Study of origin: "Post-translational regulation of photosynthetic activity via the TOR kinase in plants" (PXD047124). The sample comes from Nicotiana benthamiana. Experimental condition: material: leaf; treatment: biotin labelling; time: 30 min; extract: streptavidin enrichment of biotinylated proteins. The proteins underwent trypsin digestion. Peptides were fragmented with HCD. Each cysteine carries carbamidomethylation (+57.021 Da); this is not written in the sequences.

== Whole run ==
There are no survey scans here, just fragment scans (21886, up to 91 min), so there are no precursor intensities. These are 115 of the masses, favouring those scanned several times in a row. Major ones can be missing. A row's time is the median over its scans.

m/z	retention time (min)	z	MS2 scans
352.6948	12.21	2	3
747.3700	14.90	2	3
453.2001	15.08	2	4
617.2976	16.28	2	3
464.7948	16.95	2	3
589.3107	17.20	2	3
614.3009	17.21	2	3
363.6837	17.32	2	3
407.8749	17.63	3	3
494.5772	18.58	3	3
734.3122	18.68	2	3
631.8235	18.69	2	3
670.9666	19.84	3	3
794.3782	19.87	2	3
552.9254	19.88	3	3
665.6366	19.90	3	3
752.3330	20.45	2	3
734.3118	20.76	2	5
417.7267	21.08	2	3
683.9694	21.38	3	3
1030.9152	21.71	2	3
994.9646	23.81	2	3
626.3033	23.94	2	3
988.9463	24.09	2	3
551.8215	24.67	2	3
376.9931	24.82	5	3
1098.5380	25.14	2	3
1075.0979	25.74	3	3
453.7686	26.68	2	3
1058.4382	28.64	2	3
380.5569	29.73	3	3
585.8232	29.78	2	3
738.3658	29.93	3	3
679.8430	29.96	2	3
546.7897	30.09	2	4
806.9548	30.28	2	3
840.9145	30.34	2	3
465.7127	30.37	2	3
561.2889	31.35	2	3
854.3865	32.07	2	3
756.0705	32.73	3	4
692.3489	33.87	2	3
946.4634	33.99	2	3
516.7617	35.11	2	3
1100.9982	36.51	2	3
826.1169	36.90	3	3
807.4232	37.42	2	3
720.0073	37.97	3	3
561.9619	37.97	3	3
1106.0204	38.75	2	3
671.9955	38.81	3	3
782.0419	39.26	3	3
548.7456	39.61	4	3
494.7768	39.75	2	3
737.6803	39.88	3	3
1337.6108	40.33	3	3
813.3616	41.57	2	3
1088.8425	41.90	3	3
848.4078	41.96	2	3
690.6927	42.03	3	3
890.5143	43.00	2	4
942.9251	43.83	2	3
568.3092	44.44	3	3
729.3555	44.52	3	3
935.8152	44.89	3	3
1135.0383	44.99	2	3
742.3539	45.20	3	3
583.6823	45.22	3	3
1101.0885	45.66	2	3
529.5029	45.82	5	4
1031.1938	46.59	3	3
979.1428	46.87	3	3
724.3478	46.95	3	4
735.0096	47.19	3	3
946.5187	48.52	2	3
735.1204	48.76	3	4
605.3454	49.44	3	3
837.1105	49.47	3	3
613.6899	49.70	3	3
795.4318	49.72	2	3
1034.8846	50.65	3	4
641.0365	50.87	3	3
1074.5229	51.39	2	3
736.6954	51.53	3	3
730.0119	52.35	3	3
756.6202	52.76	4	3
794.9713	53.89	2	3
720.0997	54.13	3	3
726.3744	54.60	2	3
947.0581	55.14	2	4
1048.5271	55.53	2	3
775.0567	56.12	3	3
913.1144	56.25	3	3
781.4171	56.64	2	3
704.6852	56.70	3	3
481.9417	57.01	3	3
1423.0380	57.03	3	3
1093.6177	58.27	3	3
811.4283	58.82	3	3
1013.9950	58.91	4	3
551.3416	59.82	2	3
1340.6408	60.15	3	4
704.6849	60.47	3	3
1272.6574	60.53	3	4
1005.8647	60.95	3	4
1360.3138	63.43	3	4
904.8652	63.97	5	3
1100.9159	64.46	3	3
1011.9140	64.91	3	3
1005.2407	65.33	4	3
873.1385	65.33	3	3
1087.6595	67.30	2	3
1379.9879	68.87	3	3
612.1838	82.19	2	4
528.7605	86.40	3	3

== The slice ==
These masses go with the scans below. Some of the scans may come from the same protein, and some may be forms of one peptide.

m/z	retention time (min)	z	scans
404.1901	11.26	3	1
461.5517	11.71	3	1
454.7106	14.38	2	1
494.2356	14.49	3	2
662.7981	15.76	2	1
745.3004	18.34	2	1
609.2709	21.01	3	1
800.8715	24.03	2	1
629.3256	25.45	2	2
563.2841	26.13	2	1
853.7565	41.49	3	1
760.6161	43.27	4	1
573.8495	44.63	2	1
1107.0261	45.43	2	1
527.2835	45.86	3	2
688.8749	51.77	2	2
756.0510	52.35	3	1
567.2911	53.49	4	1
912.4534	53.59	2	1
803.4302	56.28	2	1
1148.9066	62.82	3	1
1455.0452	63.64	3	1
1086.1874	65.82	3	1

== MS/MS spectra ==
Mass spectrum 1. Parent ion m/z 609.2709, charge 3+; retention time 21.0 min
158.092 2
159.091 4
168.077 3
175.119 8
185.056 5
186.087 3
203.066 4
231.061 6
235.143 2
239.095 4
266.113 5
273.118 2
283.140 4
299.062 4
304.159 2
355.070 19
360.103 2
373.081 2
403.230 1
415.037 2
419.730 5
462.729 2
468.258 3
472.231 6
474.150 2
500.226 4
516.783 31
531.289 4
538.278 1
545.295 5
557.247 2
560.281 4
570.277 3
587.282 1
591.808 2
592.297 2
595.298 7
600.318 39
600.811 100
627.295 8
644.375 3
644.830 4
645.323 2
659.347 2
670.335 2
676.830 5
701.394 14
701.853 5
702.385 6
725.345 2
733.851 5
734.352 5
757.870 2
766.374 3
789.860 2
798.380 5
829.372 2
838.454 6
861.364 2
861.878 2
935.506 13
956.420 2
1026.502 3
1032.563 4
Sequence: DDENVNSQPFM[Oxidation]RW[Oxidation]R
Confidence: very low, 30%
Next best: none close
Source protein: Ribulose bisphosphate carboxylase large chain (rbcL, Q3C1J4, Nicotiana sylvestris), if the peptide is right
Fragment matches: y9 2+ at 627.295, y1 at 175.119, y9-CH4SO 2+ at 595.298, b2 at 231.061, y11-CH4SO 2+ at 701.853, y12 2+ at 798.380, y11 2+ isotope at 734.352, y10 2+ at 676.830, y11 2+ at 733.851, a2 at 203.066, W immonium at 159.091, y10-CH4SO 2+ at 644.830, y12-CH4SO 2+ at 766.374, y8 2+ at 570.277, y12-NH3 2+ at 789.860, y6 2+ at 462.729, b3 at 360.103, y11-NH3 2+ at 725.345, b4 at 474.150, y1-NH3 at 158.092, y8-CH4SO 2+ at 538.278

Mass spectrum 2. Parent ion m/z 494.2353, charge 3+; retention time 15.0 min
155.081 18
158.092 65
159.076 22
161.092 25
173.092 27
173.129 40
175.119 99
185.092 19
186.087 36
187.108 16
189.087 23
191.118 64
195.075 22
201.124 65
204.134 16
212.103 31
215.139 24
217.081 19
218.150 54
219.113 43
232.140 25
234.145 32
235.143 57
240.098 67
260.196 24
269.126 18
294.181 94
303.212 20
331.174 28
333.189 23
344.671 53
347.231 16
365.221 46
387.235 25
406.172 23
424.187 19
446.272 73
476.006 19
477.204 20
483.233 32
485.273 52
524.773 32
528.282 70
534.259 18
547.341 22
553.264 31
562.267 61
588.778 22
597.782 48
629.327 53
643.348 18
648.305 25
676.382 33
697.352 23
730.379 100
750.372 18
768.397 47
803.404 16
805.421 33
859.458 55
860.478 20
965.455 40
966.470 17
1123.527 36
Sequence: NATAGTCEEMIKR
Confidence: very high, 99%
Next best: none close
Source protein: Ribulose bisphosphate carboxylase large chain (rbcL, Q3C1J4, Nicotiana sylvestris)
Fragment matches: y1 at 175.119, a2 at 158.092, y9 2+ at 562.267, y10 2+ at 597.782, y7 at 965.455, y9 at 1123.527, b2 at 186.087, y5 at 676.382, y6 at 805.421, y7 2+ at 483.233, y9-H2O 2+ at 553.264, y11 2+ at 648.305, y4 at 547.341, y10-H2O 2+ at 588.778, y2 at 303.212, b3-H2O at 269.126

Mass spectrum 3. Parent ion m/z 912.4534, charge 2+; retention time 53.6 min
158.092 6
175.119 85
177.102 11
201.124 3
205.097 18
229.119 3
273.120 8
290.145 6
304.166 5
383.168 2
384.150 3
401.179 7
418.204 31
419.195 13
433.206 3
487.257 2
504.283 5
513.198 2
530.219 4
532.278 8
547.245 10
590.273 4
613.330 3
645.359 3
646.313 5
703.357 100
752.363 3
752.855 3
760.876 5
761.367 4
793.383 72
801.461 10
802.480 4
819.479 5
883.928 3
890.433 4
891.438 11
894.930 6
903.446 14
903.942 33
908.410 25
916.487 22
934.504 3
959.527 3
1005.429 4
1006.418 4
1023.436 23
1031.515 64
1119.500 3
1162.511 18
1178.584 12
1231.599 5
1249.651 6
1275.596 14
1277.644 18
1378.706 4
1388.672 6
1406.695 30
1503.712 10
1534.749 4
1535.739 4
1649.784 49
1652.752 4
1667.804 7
Sequence: GFVDLLRDDFVEQDR
Confidence: very high, 99%
Next best: none close
Source protein: Ribulose bisphosphate carboxylase large chain (rbcL, Q3C1J4, Nicotiana sylvestris)
Fragment matches: y11 2+ at 703.357, y1 at 175.119, y6 at 793.383, b9 at 1031.515, b14 at 1649.784, prec-NH3 2+ at 903.942, y3 at 418.204, b12 at 1406.695, y7 at 908.410, y8 at 1023.436, b8 at 916.487, b11 at 1277.644, y9-NH3 at 1162.511, b2 at 205.097, prec-H2O 2+ at 903.446, y10-NH3 at 1275.596, b4 at 419.195, b10 at 1178.584, a2 at 177.102, b7 at 801.461, y12-NH3 at 1503.712, y4 at 547.245, b5 at 532.278, y2-NH3 at 273.120, b4-H2O at 401.179, b12-H2O at 1388.672, y1-NH3 at 158.092, a11 at 1249.651, y2 at 290.145, y5 at 646.313, b3 at 304.166, y12 2+ at 760.876, a5 at 504.283, b13 isotope at 1535.739, y8-H2O at 1005.429, y4-NH3 at 530.219, y8-NH3 at 1006.418, b13 at 1534.749, a12 at 1378.706, y9 2+ at 590.273, int. DL at 229.119, b6 at 645.359, int. DL-CO at 201.124, y12-NH3 2+ at 752.363

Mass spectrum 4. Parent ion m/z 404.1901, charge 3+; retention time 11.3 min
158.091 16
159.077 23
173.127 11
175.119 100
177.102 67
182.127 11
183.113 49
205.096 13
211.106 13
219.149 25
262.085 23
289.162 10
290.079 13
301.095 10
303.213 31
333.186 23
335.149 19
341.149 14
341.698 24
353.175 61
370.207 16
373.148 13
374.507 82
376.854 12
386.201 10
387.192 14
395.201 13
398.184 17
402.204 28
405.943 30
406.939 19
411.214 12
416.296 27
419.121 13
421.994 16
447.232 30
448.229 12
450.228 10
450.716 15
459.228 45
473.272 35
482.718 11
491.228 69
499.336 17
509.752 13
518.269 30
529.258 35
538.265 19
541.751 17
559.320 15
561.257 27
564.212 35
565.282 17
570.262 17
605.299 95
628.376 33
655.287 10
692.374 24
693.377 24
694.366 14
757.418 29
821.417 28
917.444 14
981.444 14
Sequence: AGTCEEM[Oxidation]IKR
Confidence: very high, 99%
Next best: none close
Source protein: Ribulose bisphosphate carboxylase large chain (rbcL, Q3C1J4, Nicotiana sylvestris)
Fragment matches: y1 at 175.119, y7 2+ at 491.228, y7-CH4SO 2+ at 459.228, y5-CH4SO at 628.376, y2 at 303.213, y6-CH4SO at 757.418, y6-H2O 2+ at 402.204, y6 at 821.417, y3 at 416.296, y9-H2O 2+ at 561.257, y5 at 692.374, y9-CH4SO 2+ at 538.265, y8 2+ at 541.751, prec-H2O 3+ at 398.184, y4-CH4SO at 499.336, y9 2+ at 570.262, y1-NH3 at 158.091, y7 at 981.444, y7-CH4SO at 917.444, y8-CH4SO 2+ at 509.752, int. CEE at 419.121, y6 2+ at 411.214, y7-NH3 2+ at 482.718

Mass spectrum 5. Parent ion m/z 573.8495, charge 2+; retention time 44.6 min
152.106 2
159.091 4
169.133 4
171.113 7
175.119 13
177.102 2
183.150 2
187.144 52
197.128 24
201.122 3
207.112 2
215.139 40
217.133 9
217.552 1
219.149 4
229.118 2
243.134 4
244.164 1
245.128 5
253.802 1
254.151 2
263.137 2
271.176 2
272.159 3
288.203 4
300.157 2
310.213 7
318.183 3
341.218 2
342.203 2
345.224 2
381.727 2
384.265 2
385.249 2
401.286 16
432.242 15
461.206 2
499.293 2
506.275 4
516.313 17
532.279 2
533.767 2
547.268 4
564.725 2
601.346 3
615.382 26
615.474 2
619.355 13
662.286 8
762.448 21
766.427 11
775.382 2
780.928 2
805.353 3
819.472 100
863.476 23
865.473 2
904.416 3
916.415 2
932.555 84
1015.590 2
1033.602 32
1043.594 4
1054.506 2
Sequence: ITLGFVDLLR
Confidence: very high, 99%
Next best: none close
Source protein: Ribulose bisphosphate carboxylase large chain (rbcL, Q3C1J4, Nicotiana sylvestris)
Fragment matches: y7 at 819.472, y8 at 932.555, a2 at 187.144, b2 at 215.139, y9 at 1033.602, y5 at 615.382, b2-H2O at 197.128, y6 at 762.448, y4 at 516.313, y3 at 401.286, y1 at 175.119, int. LG at 171.113, b3-H2O at 310.213, y2 at 288.203, int. DL-CO at 201.122, int. LGF at 318.183, int. TLG at 272.159, y9-H2O at 1015.590, y6 2+ at 381.727, y2-NH3 at 271.176, int. TLG-H2O at 254.151, int. DL at 229.118, y3-NH3 at 384.265, int. DLL at 342.203

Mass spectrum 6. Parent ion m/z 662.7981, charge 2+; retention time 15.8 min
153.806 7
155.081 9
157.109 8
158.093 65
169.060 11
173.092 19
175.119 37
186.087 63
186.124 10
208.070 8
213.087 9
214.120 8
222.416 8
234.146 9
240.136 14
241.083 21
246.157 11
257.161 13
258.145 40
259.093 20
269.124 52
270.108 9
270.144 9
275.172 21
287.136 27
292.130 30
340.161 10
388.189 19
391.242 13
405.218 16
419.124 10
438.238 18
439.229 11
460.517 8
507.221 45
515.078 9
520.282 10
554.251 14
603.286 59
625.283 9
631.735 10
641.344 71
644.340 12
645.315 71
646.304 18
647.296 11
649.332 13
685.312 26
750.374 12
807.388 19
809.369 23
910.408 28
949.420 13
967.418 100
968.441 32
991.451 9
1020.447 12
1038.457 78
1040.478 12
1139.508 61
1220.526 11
Compared with scan 2, the neutral mass is about 156.10 Da lighter. Recurring here: scan 2's b2. Shifted by that mass: scan 2's y4 to 391.242 (y3 here), y5 to 520.282 (y4 here), y6 to 649.332 (y5 here), y7 to 809.369 (y6 here), y9 to 967.418 (y8 here).
Sequence: NATAGTCEEMIK
Confidence: very high, 99%
Next best: none close
Source protein: Ribulose bisphosphate carboxylase large chain (rbcL, Q3C1J4, Nicotiana sylvestris)
Fragment matches: y8 at 967.418, y9 at 1038.457, a2 at 158.093, b2 at 186.087, y10 at 1139.508, b3-H2O at 269.124, y7 at 910.408, b3 at 287.136, y6 at 809.369, int. EE-H2O at 241.083, int. EE at 259.093, int. AT at 173.092, y5 at 649.332, y3 at 391.242, y8-H2O at 949.420, y9-H2O at 1020.447, b2-NH3 at 169.060, int. CEE at 419.124, y4 at 520.282, b4-H2O at 340.161, int. AT-H2O at 155.081, b3-NH3 at 270.108

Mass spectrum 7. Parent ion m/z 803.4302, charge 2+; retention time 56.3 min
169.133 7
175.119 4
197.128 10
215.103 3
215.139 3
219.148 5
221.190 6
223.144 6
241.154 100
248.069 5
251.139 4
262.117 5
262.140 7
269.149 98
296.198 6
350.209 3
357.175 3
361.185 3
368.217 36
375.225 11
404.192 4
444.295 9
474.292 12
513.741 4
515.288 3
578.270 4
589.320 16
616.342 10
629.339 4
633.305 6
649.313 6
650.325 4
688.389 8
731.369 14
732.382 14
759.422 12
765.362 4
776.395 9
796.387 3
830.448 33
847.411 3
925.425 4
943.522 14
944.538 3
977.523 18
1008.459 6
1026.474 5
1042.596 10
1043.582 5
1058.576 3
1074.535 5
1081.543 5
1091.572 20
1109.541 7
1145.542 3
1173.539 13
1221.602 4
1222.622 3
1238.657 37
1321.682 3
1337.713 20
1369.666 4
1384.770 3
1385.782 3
Sequence: [Delta:H(2)C(2)]-EIVFNFAAVDVLDK
Confidence: high, 90%
Next best: none close
Source protein: Ribulose bisphosphate carboxylase large chain (rbcL, Q3C1J4, Nicotiana sylvestris)
Fragment matches: a2 at 241.154, b2 at 269.149, y11 at 1238.657, b3 at 368.217, y10 at 1091.572, y12 at 1337.713, y9 at 977.523, y5 at 589.320, y7 at 759.422, y4 at 474.292, y3 at 375.225, b6 at 776.395, y6 at 688.389, y2 at 262.140, int. FN at 262.117, y10-NH3 at 1074.535, y11-NH3 at 1221.602, b5 at 629.339, b2-H2O at 251.139, int. NFAA at 404.192, int. VFN at 361.185, b4 at 515.288, int. AAVD at 357.175, b3-H2O at 350.209, int. VD at 215.103

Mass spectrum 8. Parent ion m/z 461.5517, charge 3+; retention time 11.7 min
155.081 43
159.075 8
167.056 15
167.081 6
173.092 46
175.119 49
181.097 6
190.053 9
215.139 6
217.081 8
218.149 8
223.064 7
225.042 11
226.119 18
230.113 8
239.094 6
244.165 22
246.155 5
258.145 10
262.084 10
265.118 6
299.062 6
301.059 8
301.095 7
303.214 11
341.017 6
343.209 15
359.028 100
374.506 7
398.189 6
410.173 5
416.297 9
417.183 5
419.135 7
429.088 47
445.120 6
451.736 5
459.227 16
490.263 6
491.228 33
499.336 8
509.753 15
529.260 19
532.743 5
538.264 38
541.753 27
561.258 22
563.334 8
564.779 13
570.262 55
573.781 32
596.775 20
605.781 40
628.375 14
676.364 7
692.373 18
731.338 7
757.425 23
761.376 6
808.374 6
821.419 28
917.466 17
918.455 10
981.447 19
Relative to scan 4, this peptide measures about 172.08 Da heavier. Recurring here: scan 4's y2, y3, y5, y6, y7, y7 2+, y8 2+ and y9 2+.
Sequence: ATAGTCEEM[Oxidation]IKR
Confidence: very high, 99%
Next best: none close
Source protein: Ribulose bisphosphate carboxylase large chain (rbcL, Q3C1J4, Nicotiana sylvestris)
Fragment matches: y9 2+ at 570.262, y1 at 175.119, b2 at 173.092, b2-H2O at 155.081, y10 2+ at 605.781, y9-CH4SO 2+ at 538.264, y7 2+ at 491.228, y10-CH4SO 2+ at 573.781, y6 at 821.419, y8 2+ at 541.753, y6-CH4SO at 757.425, y9-H2O 2+ at 561.258, y10-H2O 2+ at 596.775, y7 at 981.447, b3-H2O at 226.119, y5 at 692.373, y7-CH4SO 2+ at 459.227, y8-CH4SO 2+ at 509.753, y5-CH4SO at 628.375, y2 at 303.214, int. TC at 262.084, y3 at 416.297, int. TAG at 230.113, int. GT at 159.075, y4 at 563.334, y4-CH4SO at 499.336, y8-H2O 2+ at 532.743

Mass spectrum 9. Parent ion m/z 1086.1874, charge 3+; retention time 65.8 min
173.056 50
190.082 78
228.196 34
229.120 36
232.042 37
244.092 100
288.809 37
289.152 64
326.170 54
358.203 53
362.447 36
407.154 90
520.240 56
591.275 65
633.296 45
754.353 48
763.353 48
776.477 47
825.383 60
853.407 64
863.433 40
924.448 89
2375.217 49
Sequence: DQYIAYVAYPLDLFEEGSVTNMFTSIVGN
Confidence: high, 90%
Next best: none close
Source protein: Ribulose bisphosphate carboxylase large chain (rbcL, Q3C1J4, Nicotiana sylvestris)
Fragment matches: b2 at 244.092, b3 at 407.154, b8 at 924.448, y2 at 190.082, b5 at 591.275, b7 at 853.407, y3 at 289.152, b4 at 520.240, int. PLD at 326.170, y2-NH3 at 173.056, b6 at 754.353, int. LD at 229.120

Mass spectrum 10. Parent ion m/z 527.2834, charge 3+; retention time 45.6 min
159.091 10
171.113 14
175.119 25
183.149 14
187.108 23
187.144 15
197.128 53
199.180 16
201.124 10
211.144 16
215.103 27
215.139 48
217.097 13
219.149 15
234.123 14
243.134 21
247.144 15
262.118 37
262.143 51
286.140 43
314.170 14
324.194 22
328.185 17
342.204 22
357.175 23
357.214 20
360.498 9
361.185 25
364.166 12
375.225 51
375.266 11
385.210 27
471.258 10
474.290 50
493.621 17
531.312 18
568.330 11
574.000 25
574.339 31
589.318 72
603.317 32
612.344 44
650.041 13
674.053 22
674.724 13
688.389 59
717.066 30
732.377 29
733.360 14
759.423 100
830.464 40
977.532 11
Relative to scan 7, the neutral mass is about 26.02 Da lighter. Shared peaks include scan 7's y2, y3, y4, y5, y6, y7 and y9. Shifted by that mass: scan 7's b2 to 243.134, b3 to 342.204, b5 to 603.317.
Sequence: EIVFNFAAVDVLDK
Confidence: very high, 99%
Next best: none close
Source protein: Ribulose bisphosphate carboxylase large chain (rbcL, Q3C1J4, Nicotiana sylvestris)
Fragment matches: y7 at 759.423, y5 at 589.318, y6 at 688.389, y3 at 375.225, y2 at 262.143, y4 at 474.290, a2 at 215.139, int. AVD at 286.140, y8 at 830.464, int. FN at 262.118, b5 at 603.317, b6-H2O at 732.377, int. AVDV at 385.210, int. VD at 215.103, int. VFN at 361.185, int. VD-CO at 187.108, int. AAVD at 357.175, b3 at 342.204, b3-H2O at 324.194, b2 at 243.134, y3-H2O at 357.214, int. DVL at 328.185, int. VF at 247.144, int. VF-CO at 219.149, b6-NH3 at 733.360, int. AV at 171.113, int. VDV at 314.170, int. FN-CO at 234.123, y9 at 977.532, b4-H2O at 471.258

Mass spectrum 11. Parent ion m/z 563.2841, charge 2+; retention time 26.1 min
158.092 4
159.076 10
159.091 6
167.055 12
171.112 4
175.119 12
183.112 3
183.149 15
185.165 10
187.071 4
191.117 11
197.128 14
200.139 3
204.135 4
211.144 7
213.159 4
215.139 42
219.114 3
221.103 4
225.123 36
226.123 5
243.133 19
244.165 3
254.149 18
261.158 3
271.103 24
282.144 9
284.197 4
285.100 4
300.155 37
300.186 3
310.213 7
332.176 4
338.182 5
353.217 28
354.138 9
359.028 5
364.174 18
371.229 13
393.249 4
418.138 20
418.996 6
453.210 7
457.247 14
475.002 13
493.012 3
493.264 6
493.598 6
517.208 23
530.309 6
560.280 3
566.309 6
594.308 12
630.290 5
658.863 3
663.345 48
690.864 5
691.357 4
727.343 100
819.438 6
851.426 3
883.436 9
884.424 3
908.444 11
Sequence: ELGVPIVM[Oxidation]HD
Confidence: very high, 99%
Next best: none close
Source protein: Ribulose bisphosphate carboxylase large chain (rbcL, Q3C1J4, Nicotiana sylvestris)
Fragment matches: y6 at 727.343, y6-CH4SO at 663.345, a2 at 215.139, b3 at 300.155, b2-H2O at 225.123, y2 at 271.103, y4 at 517.208, y3 at 418.138, b2 at 243.133, y6 2+ at 364.174, int. GVP at 254.149, int. PI-CO at 183.149, int. PIVM[Oxidation] at 457.247, int. VP at 197.128, int. PIVM[Oxidation]H at 594.308, int. IV-CO at 185.165, b3-H2O at 282.144, y3-CH4SO at 354.138, y8 at 883.436, int. PI at 211.144, y4-CH4SO at 453.210, int. VPI at 310.213, y8-CH4SO at 819.438, y5 at 630.290, int. LG at 171.112, y6-CH4SO 2+ at 332.176, int. M[Oxidation]H at 285.100, int. IV at 213.159

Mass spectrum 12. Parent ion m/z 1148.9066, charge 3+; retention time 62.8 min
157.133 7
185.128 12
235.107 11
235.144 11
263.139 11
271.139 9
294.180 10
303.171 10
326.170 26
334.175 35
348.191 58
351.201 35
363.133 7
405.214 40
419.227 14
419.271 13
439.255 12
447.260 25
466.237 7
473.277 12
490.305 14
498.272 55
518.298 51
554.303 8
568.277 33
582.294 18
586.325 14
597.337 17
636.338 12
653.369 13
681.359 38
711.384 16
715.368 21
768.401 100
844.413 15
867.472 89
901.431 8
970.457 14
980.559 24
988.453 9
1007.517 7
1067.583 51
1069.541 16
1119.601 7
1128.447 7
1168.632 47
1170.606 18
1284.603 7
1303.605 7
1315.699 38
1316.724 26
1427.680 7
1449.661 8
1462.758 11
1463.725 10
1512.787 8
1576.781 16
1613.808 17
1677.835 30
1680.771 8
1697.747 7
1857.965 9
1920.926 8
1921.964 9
Sequence: IAYVAYPLDLFEEGSVTNM[Oxidation]FTSIVGNVFGFK
Confidence: very high, 99%
Next best: none close
Source protein: Ribulose bisphosphate carboxylase large chain (rbcL, Q3C1J4, Nicotiana sylvestris)
Fragment matches: y7 at 768.401, y8 at 867.472, b3 at 348.191, y4 at 498.272, y10 at 1067.583, b5 at 518.298, y11 at 1168.632, int. AYVA at 405.214, b6 at 681.359, y12 at 1315.699, y3-NH3 at 334.175, y3 at 351.201, y15 at 1677.835, int. PLD at 326.170, b4 at 447.260, y9 at 980.559, int. PLDLFE at 715.368, y5 at 597.337, y14 at 1576.781, y6 at 711.384, a5 at 490.305, int. PLDLF at 586.325, b2 at 185.128, int. PLDL at 439.255, int. YV at 263.139, int. YV-CO at 235.144, int. AY at 235.107, y2 at 294.180, int. VGN at 271.139, y18 at 1920.926, y14-CH4SO at 1512.787, b10 at 1119.601, a2 at 157.133, int. TNM[Oxidation] at 363.133

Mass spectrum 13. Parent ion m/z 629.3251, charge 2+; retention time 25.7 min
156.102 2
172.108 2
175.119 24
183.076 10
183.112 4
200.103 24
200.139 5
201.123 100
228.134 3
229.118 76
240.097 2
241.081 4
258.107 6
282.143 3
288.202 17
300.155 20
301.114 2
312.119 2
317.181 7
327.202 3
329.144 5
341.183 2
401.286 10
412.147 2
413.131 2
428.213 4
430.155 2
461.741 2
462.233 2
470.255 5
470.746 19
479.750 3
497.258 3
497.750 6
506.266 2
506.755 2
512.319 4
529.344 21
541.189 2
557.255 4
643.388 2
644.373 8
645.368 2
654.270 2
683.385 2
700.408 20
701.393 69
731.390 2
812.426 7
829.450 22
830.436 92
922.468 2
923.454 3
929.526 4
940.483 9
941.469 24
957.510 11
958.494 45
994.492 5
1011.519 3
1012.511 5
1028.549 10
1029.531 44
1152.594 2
Sequence: DLAQEGNEIIR
Confidence: very high, 99%
Next best: none close
Source protein: Ribulose bisphosphate carboxylase large chain (rbcL, Q3C1J4, Nicotiana sylvestris)
Fragment matches: a2 at 201.123, y7 at 830.436, b2 at 229.118, y6 at 701.393, y8 at 958.494, y9 at 1029.531, int. AQ at 200.103, y1 at 175.119, y8-NH3 at 941.469, b3 at 300.155, y8-H2O 2+ at 470.746, y2 at 288.202, y3 at 401.286, y8-H2O at 940.483, y5 at 644.373, y7-H2O at 812.426, int. QE at 258.107, y9-NH3 at 1012.511, int. AQE at 329.144, b4 at 428.213, b5 at 557.255, y4-H2O at 512.319, y8 2+ at 479.750, y9-H2O at 1011.519, b3-H2O at 282.143, int. EGNE at 430.155, y9-NH3 2+ at 506.755, y9-H2O 2+ at 506.266, int. EGN at 301.114, int. QE-H2O at 240.097, y6-H2O at 683.385, int. AQ-CO at 172.108

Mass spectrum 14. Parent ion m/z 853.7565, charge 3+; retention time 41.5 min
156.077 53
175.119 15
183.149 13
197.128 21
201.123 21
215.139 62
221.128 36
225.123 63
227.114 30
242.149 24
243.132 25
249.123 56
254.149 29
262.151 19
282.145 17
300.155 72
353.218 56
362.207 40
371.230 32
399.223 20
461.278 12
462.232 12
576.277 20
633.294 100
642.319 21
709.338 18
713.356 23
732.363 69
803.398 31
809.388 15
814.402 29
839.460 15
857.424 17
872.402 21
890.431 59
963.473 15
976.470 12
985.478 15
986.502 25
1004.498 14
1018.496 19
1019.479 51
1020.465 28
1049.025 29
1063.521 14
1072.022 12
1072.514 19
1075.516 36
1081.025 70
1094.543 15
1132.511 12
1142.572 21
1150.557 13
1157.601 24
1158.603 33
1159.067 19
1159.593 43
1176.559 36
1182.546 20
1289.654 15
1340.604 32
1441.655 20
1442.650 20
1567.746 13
Against scan 11, the neutral mass is about 1433.69 Da heavier. The peaks in common include that scan's b2 and b3. Shifted by that mass, divided by the ion's charge: scan 11's y6 2+ to 1081.025 (y20 2+ here).
Sequence: ELGVPIVM[Oxidation]HDYLTGGFTANTSLAH
Confidence: high, 90%
Next best: none close
Source protein: Ribulose bisphosphate carboxylase large chain (rbcL, Q3C1J4, Nicotiana sylvestris)
Fragment matches: b3 at 300.155, y20 2+ at 1081.025, b2-H2O at 225.123, a2 at 215.139, y1 at 156.077, y12 at 1176.559, y11 at 1075.516, a4 at 371.230, y2 at 227.114, int. GVP at 254.149, y8 at 814.402, y20-CH4SO 2+ at 1049.025, b2 at 243.132, y7 at 713.356, y6 at 642.319, b4 at 399.223, y22 2+ at 1159.067, y20-NH3 2+ at 1072.514, y10 at 1018.496, int. PIVM[Oxidation]HD at 709.338, b3-H2O at 282.145, y13 at 1289.654, y22-NH3 2+ at 1150.557, y15 at 1567.746, y20-H2O 2+ at 1072.022

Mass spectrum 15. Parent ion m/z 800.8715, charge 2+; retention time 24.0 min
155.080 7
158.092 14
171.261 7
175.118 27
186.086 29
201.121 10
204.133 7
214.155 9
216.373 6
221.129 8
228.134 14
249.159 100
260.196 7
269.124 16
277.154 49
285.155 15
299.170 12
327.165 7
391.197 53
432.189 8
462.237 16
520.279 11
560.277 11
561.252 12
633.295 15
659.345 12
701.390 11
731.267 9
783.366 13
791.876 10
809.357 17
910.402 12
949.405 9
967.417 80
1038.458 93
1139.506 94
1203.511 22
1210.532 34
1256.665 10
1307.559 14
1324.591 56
Relative to scan 6, this peptide measures about 276.15 Da heavier. Recurring here: scan 6's y4, y6, y7, y8, y9 and y10. Shifted by that mass: that scan's b2 to 462.237 (b4 here).
Sequence: YLNATAGTCEEMIK
Confidence: very high, 99%
Next best: none close
Source protein: Ribulose bisphosphate carboxylase large chain (rbcL, Q3C1J4, Nicotiana sylvestris)
Fragment matches: a2 at 249.159, y10 at 1139.506, y9 at 1038.458, y8 at 967.417, y12 at 1324.591, b3 at 391.197, b2 at 277.154, y11 at 1210.532, int. NA at 186.086, y6 at 809.357, b4 at 462.237, int. LN at 228.134, int. NA-CO at 158.092, y12-NH3 at 1307.559, y7 at 910.402, int. LNA at 299.170, y10-H2O 2+ at 561.252, y4 at 520.279, prec-H2O 2+ at 791.876, y8-H2O at 949.405, y2 at 260.196

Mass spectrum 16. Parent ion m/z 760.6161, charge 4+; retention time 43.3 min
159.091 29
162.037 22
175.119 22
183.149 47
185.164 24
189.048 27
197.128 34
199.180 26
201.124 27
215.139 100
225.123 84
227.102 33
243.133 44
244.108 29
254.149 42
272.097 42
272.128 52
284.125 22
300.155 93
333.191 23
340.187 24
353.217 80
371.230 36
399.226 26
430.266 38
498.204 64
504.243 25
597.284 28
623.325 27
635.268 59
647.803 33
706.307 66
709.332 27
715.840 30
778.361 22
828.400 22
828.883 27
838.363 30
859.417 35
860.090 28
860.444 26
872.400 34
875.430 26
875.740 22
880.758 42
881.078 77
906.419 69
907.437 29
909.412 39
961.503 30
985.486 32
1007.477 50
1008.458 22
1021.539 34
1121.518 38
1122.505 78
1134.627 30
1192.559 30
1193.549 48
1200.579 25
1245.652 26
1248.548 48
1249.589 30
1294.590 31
Compared with scan 14, this peptide measures about 480.19 Da heavier. Recurring here: that scan's b2, b3 and b4. Shifted by that mass: that scan's y6 to 1122.505 (y9 here), y7 to 1193.549 (y10 here), y8 to 1294.590 (y11 here).
Sequence: ELGVPIVM[Oxidation]HDYLTGGFTAN[Deamidated]TSLAHYCR
Confidence: high, 90%
Next best: none close
Source protein: Ribulose bisphosphate carboxylase large chain (rbcL, Q3C1J4, Nicotiana sylvestris)
Fragment matches: a2 at 215.139, b3 at 300.155, b2-H2O at 225.123, y9 at 1122.505, y23 3+ at 881.078, y7 at 906.419, y5 at 706.307, y3 at 498.204, y4 at 635.268, y8 at 1007.477, y10 at 1193.549, b2 at 243.133, int. GVP at 254.149, a4 at 371.230, int. VP at 197.128, y11 2+ at 647.803, y11 at 1294.590, int. PIVM[Oxidation]HD at 709.332, y15 2+ at 828.883, int. SL at 201.124, b4 at 399.226, y8 2+ at 504.243, y1 at 175.119, y14 2+ at 778.361, b19-NH3 2+ at 1008.458

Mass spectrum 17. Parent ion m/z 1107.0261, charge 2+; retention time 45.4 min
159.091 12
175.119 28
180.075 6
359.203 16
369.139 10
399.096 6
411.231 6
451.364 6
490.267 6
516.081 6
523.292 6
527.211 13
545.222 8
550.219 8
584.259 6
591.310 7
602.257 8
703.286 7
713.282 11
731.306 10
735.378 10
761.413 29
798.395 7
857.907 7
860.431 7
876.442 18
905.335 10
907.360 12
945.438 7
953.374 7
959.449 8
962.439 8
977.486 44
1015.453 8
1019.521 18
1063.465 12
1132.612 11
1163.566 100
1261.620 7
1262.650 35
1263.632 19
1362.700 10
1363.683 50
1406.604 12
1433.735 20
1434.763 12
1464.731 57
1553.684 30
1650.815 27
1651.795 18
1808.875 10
Sequence: ESSTGTWTTVWTDGLTSLDR
Confidence: very high, 99%
Next best: none close
Source protein: Ribulose bisphosphate carboxylase large chain (rbcL, Q3C1J4, Nicotiana sylvestris)
Fragment matches: y10 at 1163.566, y13 at 1464.731, y12 at 1363.683, y9 at 977.486, y11 at 1262.650, y7 at 761.413, y1 at 175.119, y14 at 1650.815, y8 at 876.442, W immonium at 159.091, y16 at 1808.875, b7-H2O at 731.306, b6-H2O at 545.222, y5 at 591.310, y4 at 490.267

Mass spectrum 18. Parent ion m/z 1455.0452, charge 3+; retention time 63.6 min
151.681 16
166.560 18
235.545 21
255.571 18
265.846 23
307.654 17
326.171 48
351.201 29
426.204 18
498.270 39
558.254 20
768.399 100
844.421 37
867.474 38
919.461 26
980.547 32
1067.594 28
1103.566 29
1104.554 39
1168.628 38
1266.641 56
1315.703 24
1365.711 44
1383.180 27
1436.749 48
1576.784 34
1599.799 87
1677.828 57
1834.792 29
Relative to scan 12, the neutral mass is about 918.42 Da heavier. Shared peaks include that scan's y7, y8, y9, y10, y11, y12, y14 and y15. Shifted by that mass: that scan's b2 to 1103.566 (b10 here), b6 to 1599.799 (b14 here).
Sequence: VVGEKDQYIAYVAYPLDLFEEGSVTNM[Oxidation]FTSIVGNVFGFK
Confidence: high, 90%
Next best: none close
Source protein: Ribulose bisphosphate carboxylase large chain (rbcL, Q3C1J4, Nicotiana sylvestris)
Fragment matches: y7 at 768.399, b14 at 1599.799, y15 at 1677.828, b11 at 1266.641, b13 at 1436.749, int. PLD at 326.171, b12 at 1365.711, y4 at 498.270, y8 at 867.474, y11 at 1168.628, y14 at 1576.784, y9 at 980.547, b10 at 1103.566, y3 at 351.201, y10 at 1067.594, b8 at 919.461, y12 at 1315.703

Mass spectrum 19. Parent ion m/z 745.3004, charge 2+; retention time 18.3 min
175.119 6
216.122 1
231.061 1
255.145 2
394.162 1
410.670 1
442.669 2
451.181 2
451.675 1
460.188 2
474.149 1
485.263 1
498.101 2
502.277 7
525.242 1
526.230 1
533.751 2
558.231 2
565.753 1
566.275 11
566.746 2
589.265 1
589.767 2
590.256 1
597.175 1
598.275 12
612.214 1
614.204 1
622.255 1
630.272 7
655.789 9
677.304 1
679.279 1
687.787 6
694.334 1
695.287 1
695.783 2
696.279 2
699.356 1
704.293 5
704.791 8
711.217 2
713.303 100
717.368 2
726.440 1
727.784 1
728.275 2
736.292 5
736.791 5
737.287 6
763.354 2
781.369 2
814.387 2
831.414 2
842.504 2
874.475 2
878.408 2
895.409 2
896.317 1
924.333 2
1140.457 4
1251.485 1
Sequence: not identified

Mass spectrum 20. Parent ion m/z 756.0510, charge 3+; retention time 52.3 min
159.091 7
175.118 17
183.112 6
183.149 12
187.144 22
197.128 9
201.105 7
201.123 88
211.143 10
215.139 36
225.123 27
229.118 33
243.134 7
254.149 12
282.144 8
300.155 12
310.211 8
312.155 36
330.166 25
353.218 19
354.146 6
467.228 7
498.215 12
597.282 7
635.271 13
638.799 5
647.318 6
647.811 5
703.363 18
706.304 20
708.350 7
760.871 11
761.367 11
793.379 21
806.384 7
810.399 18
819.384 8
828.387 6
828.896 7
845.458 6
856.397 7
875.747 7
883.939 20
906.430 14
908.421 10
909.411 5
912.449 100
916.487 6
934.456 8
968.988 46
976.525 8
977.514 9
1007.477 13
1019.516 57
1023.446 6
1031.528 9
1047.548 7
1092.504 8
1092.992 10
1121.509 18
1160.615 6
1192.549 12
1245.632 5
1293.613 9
Against scan 3, the neutral mass is about 442.24 Da heavier. Recurring here: that scan's y1, y6, y7, y8, y11 2+ and y12 2+.
Sequence: DITLGFVDLLRDDFVEQDR
Confidence: very high, 99%
Next best: none close
Source protein: Ribulose bisphosphate carboxylase large chain (rbcL, Q3C1J4, Nicotiana sylvestris)
Fragment matches: y15 2+ at 912.449, a2 at 201.123, y17 2+ at 1019.516, y16 2+ at 968.988, b3-H2O at 312.155, int. IT at 215.139, b2 at 229.118, b3 at 330.166, int. IT-CO at 187.144, y6 at 793.379, y14 2+ at 883.939, y11 2+ at 703.363, y13 2+ at 810.399, y1 at 175.118, y12 2+ isotope at 761.367, y12 2+ at 760.871, y7 at 908.421, int. IT-H2O at 197.128, y8 at 1023.446

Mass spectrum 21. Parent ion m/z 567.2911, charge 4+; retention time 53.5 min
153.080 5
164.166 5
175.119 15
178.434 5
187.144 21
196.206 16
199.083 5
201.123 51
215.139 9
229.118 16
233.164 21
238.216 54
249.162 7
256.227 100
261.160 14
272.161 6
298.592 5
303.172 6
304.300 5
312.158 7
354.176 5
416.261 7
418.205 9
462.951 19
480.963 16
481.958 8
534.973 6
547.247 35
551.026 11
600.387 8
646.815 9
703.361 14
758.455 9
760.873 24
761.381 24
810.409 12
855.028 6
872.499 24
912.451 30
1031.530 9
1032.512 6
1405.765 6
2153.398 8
The same neutral mass as scan 20, at another charge. Shared peaks include scan 20's b2, y1, y11 2+, y12 2+, y13 2+ and y15 2+.
Sequence: DITLGFVDLLRDDFVEQDR
Confidence: very high, 99%
Next best: none close
Source protein: Ribulose bisphosphate carboxylase large chain (rbcL, Q3C1J4, Nicotiana sylvestris)
Fragment matches: a2 at 201.123, y4 at 547.247, y15 2+ at 912.451, y12 2+ isotope at 761.381, y12 2+ at 760.873, b2 at 229.118, y1 at 175.119, y11 2+ at 703.361, y13 2+ at 810.409, y10 2+ at 646.815, y3 at 418.205, b3-H2O at 312.158, int. TLG at 272.161

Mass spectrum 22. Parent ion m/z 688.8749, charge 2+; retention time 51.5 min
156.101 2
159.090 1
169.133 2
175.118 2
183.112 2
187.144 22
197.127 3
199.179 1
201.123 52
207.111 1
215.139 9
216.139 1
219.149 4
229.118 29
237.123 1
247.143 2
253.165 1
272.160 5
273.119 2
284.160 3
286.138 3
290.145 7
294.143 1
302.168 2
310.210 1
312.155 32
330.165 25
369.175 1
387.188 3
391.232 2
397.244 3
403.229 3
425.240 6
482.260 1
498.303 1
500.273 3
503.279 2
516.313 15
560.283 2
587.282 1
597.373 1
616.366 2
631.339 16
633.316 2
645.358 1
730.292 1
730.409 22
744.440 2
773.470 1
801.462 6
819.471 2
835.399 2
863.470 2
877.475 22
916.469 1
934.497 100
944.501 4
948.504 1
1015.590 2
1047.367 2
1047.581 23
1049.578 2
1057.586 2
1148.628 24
Sequence: DITLGFVDLLRD
Confidence: very high, 99%
Next best: none close
Source protein: Ribulose bisphosphate carboxylase large chain (rbcL, Q3C1J4, Nicotiana sylvestris)
Fragment matches: y8 at 934.497, a2 at 201.123, b3-H2O at 312.155, b2 at 229.118, b3 at 330.165, y10 at 1148.628, y9 at 1047.581, y7 at 877.475, int. IT-CO at 187.144, y6 at 730.409, y5 at 631.339, y4 at 516.313, int. IT at 215.139, y2 at 290.145, b4-H2O at 425.240, int. TLG at 272.160, int. FV-CO at 219.149, y3 at 403.229, b5 at 500.273, int. IT-H2O at 197.127, y2-NH3 at 273.119, int. FV at 247.143, a3 at 302.168, b5-H2O at 482.260, y4-H2O at 498.303

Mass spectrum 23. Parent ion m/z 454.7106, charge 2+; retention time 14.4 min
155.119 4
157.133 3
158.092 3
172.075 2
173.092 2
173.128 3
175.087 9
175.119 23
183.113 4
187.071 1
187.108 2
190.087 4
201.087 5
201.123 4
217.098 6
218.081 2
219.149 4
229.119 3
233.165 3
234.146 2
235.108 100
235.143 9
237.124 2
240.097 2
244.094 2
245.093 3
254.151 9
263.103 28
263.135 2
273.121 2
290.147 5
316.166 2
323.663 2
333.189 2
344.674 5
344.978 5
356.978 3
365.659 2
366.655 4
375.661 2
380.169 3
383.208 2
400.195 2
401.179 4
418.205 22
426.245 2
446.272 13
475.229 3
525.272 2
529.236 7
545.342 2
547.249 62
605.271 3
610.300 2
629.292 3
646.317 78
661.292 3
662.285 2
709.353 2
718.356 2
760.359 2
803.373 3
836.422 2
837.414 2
Relative to scan 3, this peptide measures about 915.49 Da lighter. The peaks in common include that scan's y1, y2, y3, y4 and y5. Moved by the same mass: scan 3's b10 to 263.103 (b2 here).
Sequence: DFVEQDR
Confidence: very high, 99%
Next best: none close
Source protein: Ribulose bisphosphate carboxylase large chain (rbcL, Q3C1J4, Nicotiana sylvestris)
Fragment matches: a2 at 235.108, y5 at 646.317, y4 at 547.249, b2 at 263.103, y1 at 175.119, y3 at 418.205, y4-H2O at 529.236, y2 at 290.147, int. VE-CO at 201.123, y3-NH3 at 401.179, int. VE at 229.119, y1-NH3 at 158.092, b2-H2O at 245.093, y5-NH3 at 629.292, y2-NH3 at 273.121, y5 2+ at 323.663, y3-H2O at 400.195, int. QD at 244.094

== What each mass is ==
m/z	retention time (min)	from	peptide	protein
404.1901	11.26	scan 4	AGTCEEM[Oxidation]IKR	rbcL
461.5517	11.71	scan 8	ATAGTCEEM[Oxidation]IKR	rbcL
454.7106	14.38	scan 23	DFVEQDR	rbcL
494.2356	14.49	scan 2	NATAGTCEEMIKR	rbcL
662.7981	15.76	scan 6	NATAGTCEEMIK	rbcL
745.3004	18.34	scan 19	unassigned	-
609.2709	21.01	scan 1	DDENVNSQPFM[Oxidation]RW[Oxidation]R (only a guess)	rbcL, if the peptide is right
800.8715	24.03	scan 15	YLNATAGTCEEMIK	rbcL
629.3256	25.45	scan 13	DLAQEGNEIIR	rbcL
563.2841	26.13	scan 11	ELGVPIVM[Oxidation]HD	rbcL
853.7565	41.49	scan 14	ELGVPIVM[Oxidation]HDYLTGGFTANTSLAH	rbcL
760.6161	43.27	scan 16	ELGVPIVM[Oxidation]HDYLTGGFTAN[Deamidated]TSLAHYCR	rbcL
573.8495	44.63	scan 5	ITLGFVDLLR	rbcL
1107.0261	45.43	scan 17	ESSTGTWTTVWTDGLTSLDR	rbcL
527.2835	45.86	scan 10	EIVFNFAAVDVLDK	rbcL
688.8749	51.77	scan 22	DITLGFVDLLRD	rbcL
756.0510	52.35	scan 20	DITLGFVDLLRDDFVEQDR	rbcL
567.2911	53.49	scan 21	DITLGFVDLLRDDFVEQDR	rbcL
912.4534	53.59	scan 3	GFVDLLRDDFVEQDR	rbcL
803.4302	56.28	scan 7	[Delta:H(2)C(2)]-EIVFNFAAVDVLDK	rbcL
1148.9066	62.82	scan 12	IAYVAYPLDLFEEGSVTNM[Oxidation]FTSIVGNVFGFK	rbcL
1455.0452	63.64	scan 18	VVGEKDQYIAYVAYPLDLFEEGSVTNM[Oxidation]FTSIVGNVFGFK	rbcL
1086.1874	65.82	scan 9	DQYIAYVAYPLDLFEEGSVTNMFTSIVGN	rbcL

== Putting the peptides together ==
- Scans 2, 3, 4, 5, 6, 7, 8, 9, 10, 11, 12, 13, 14, 15, 16, 17, 18, 20, 21, 22 and 23: 19 peptides of Ribulose bisphosphate carboxylase large chain (rbcL, Q3C1J4, Nicotiana sylvestris). These scans cover residues 60-79, 90-128, 239-253, 259-285, 340-358, 436-446 and 464-477 of its 477 residues. Scan 1 may belong here too.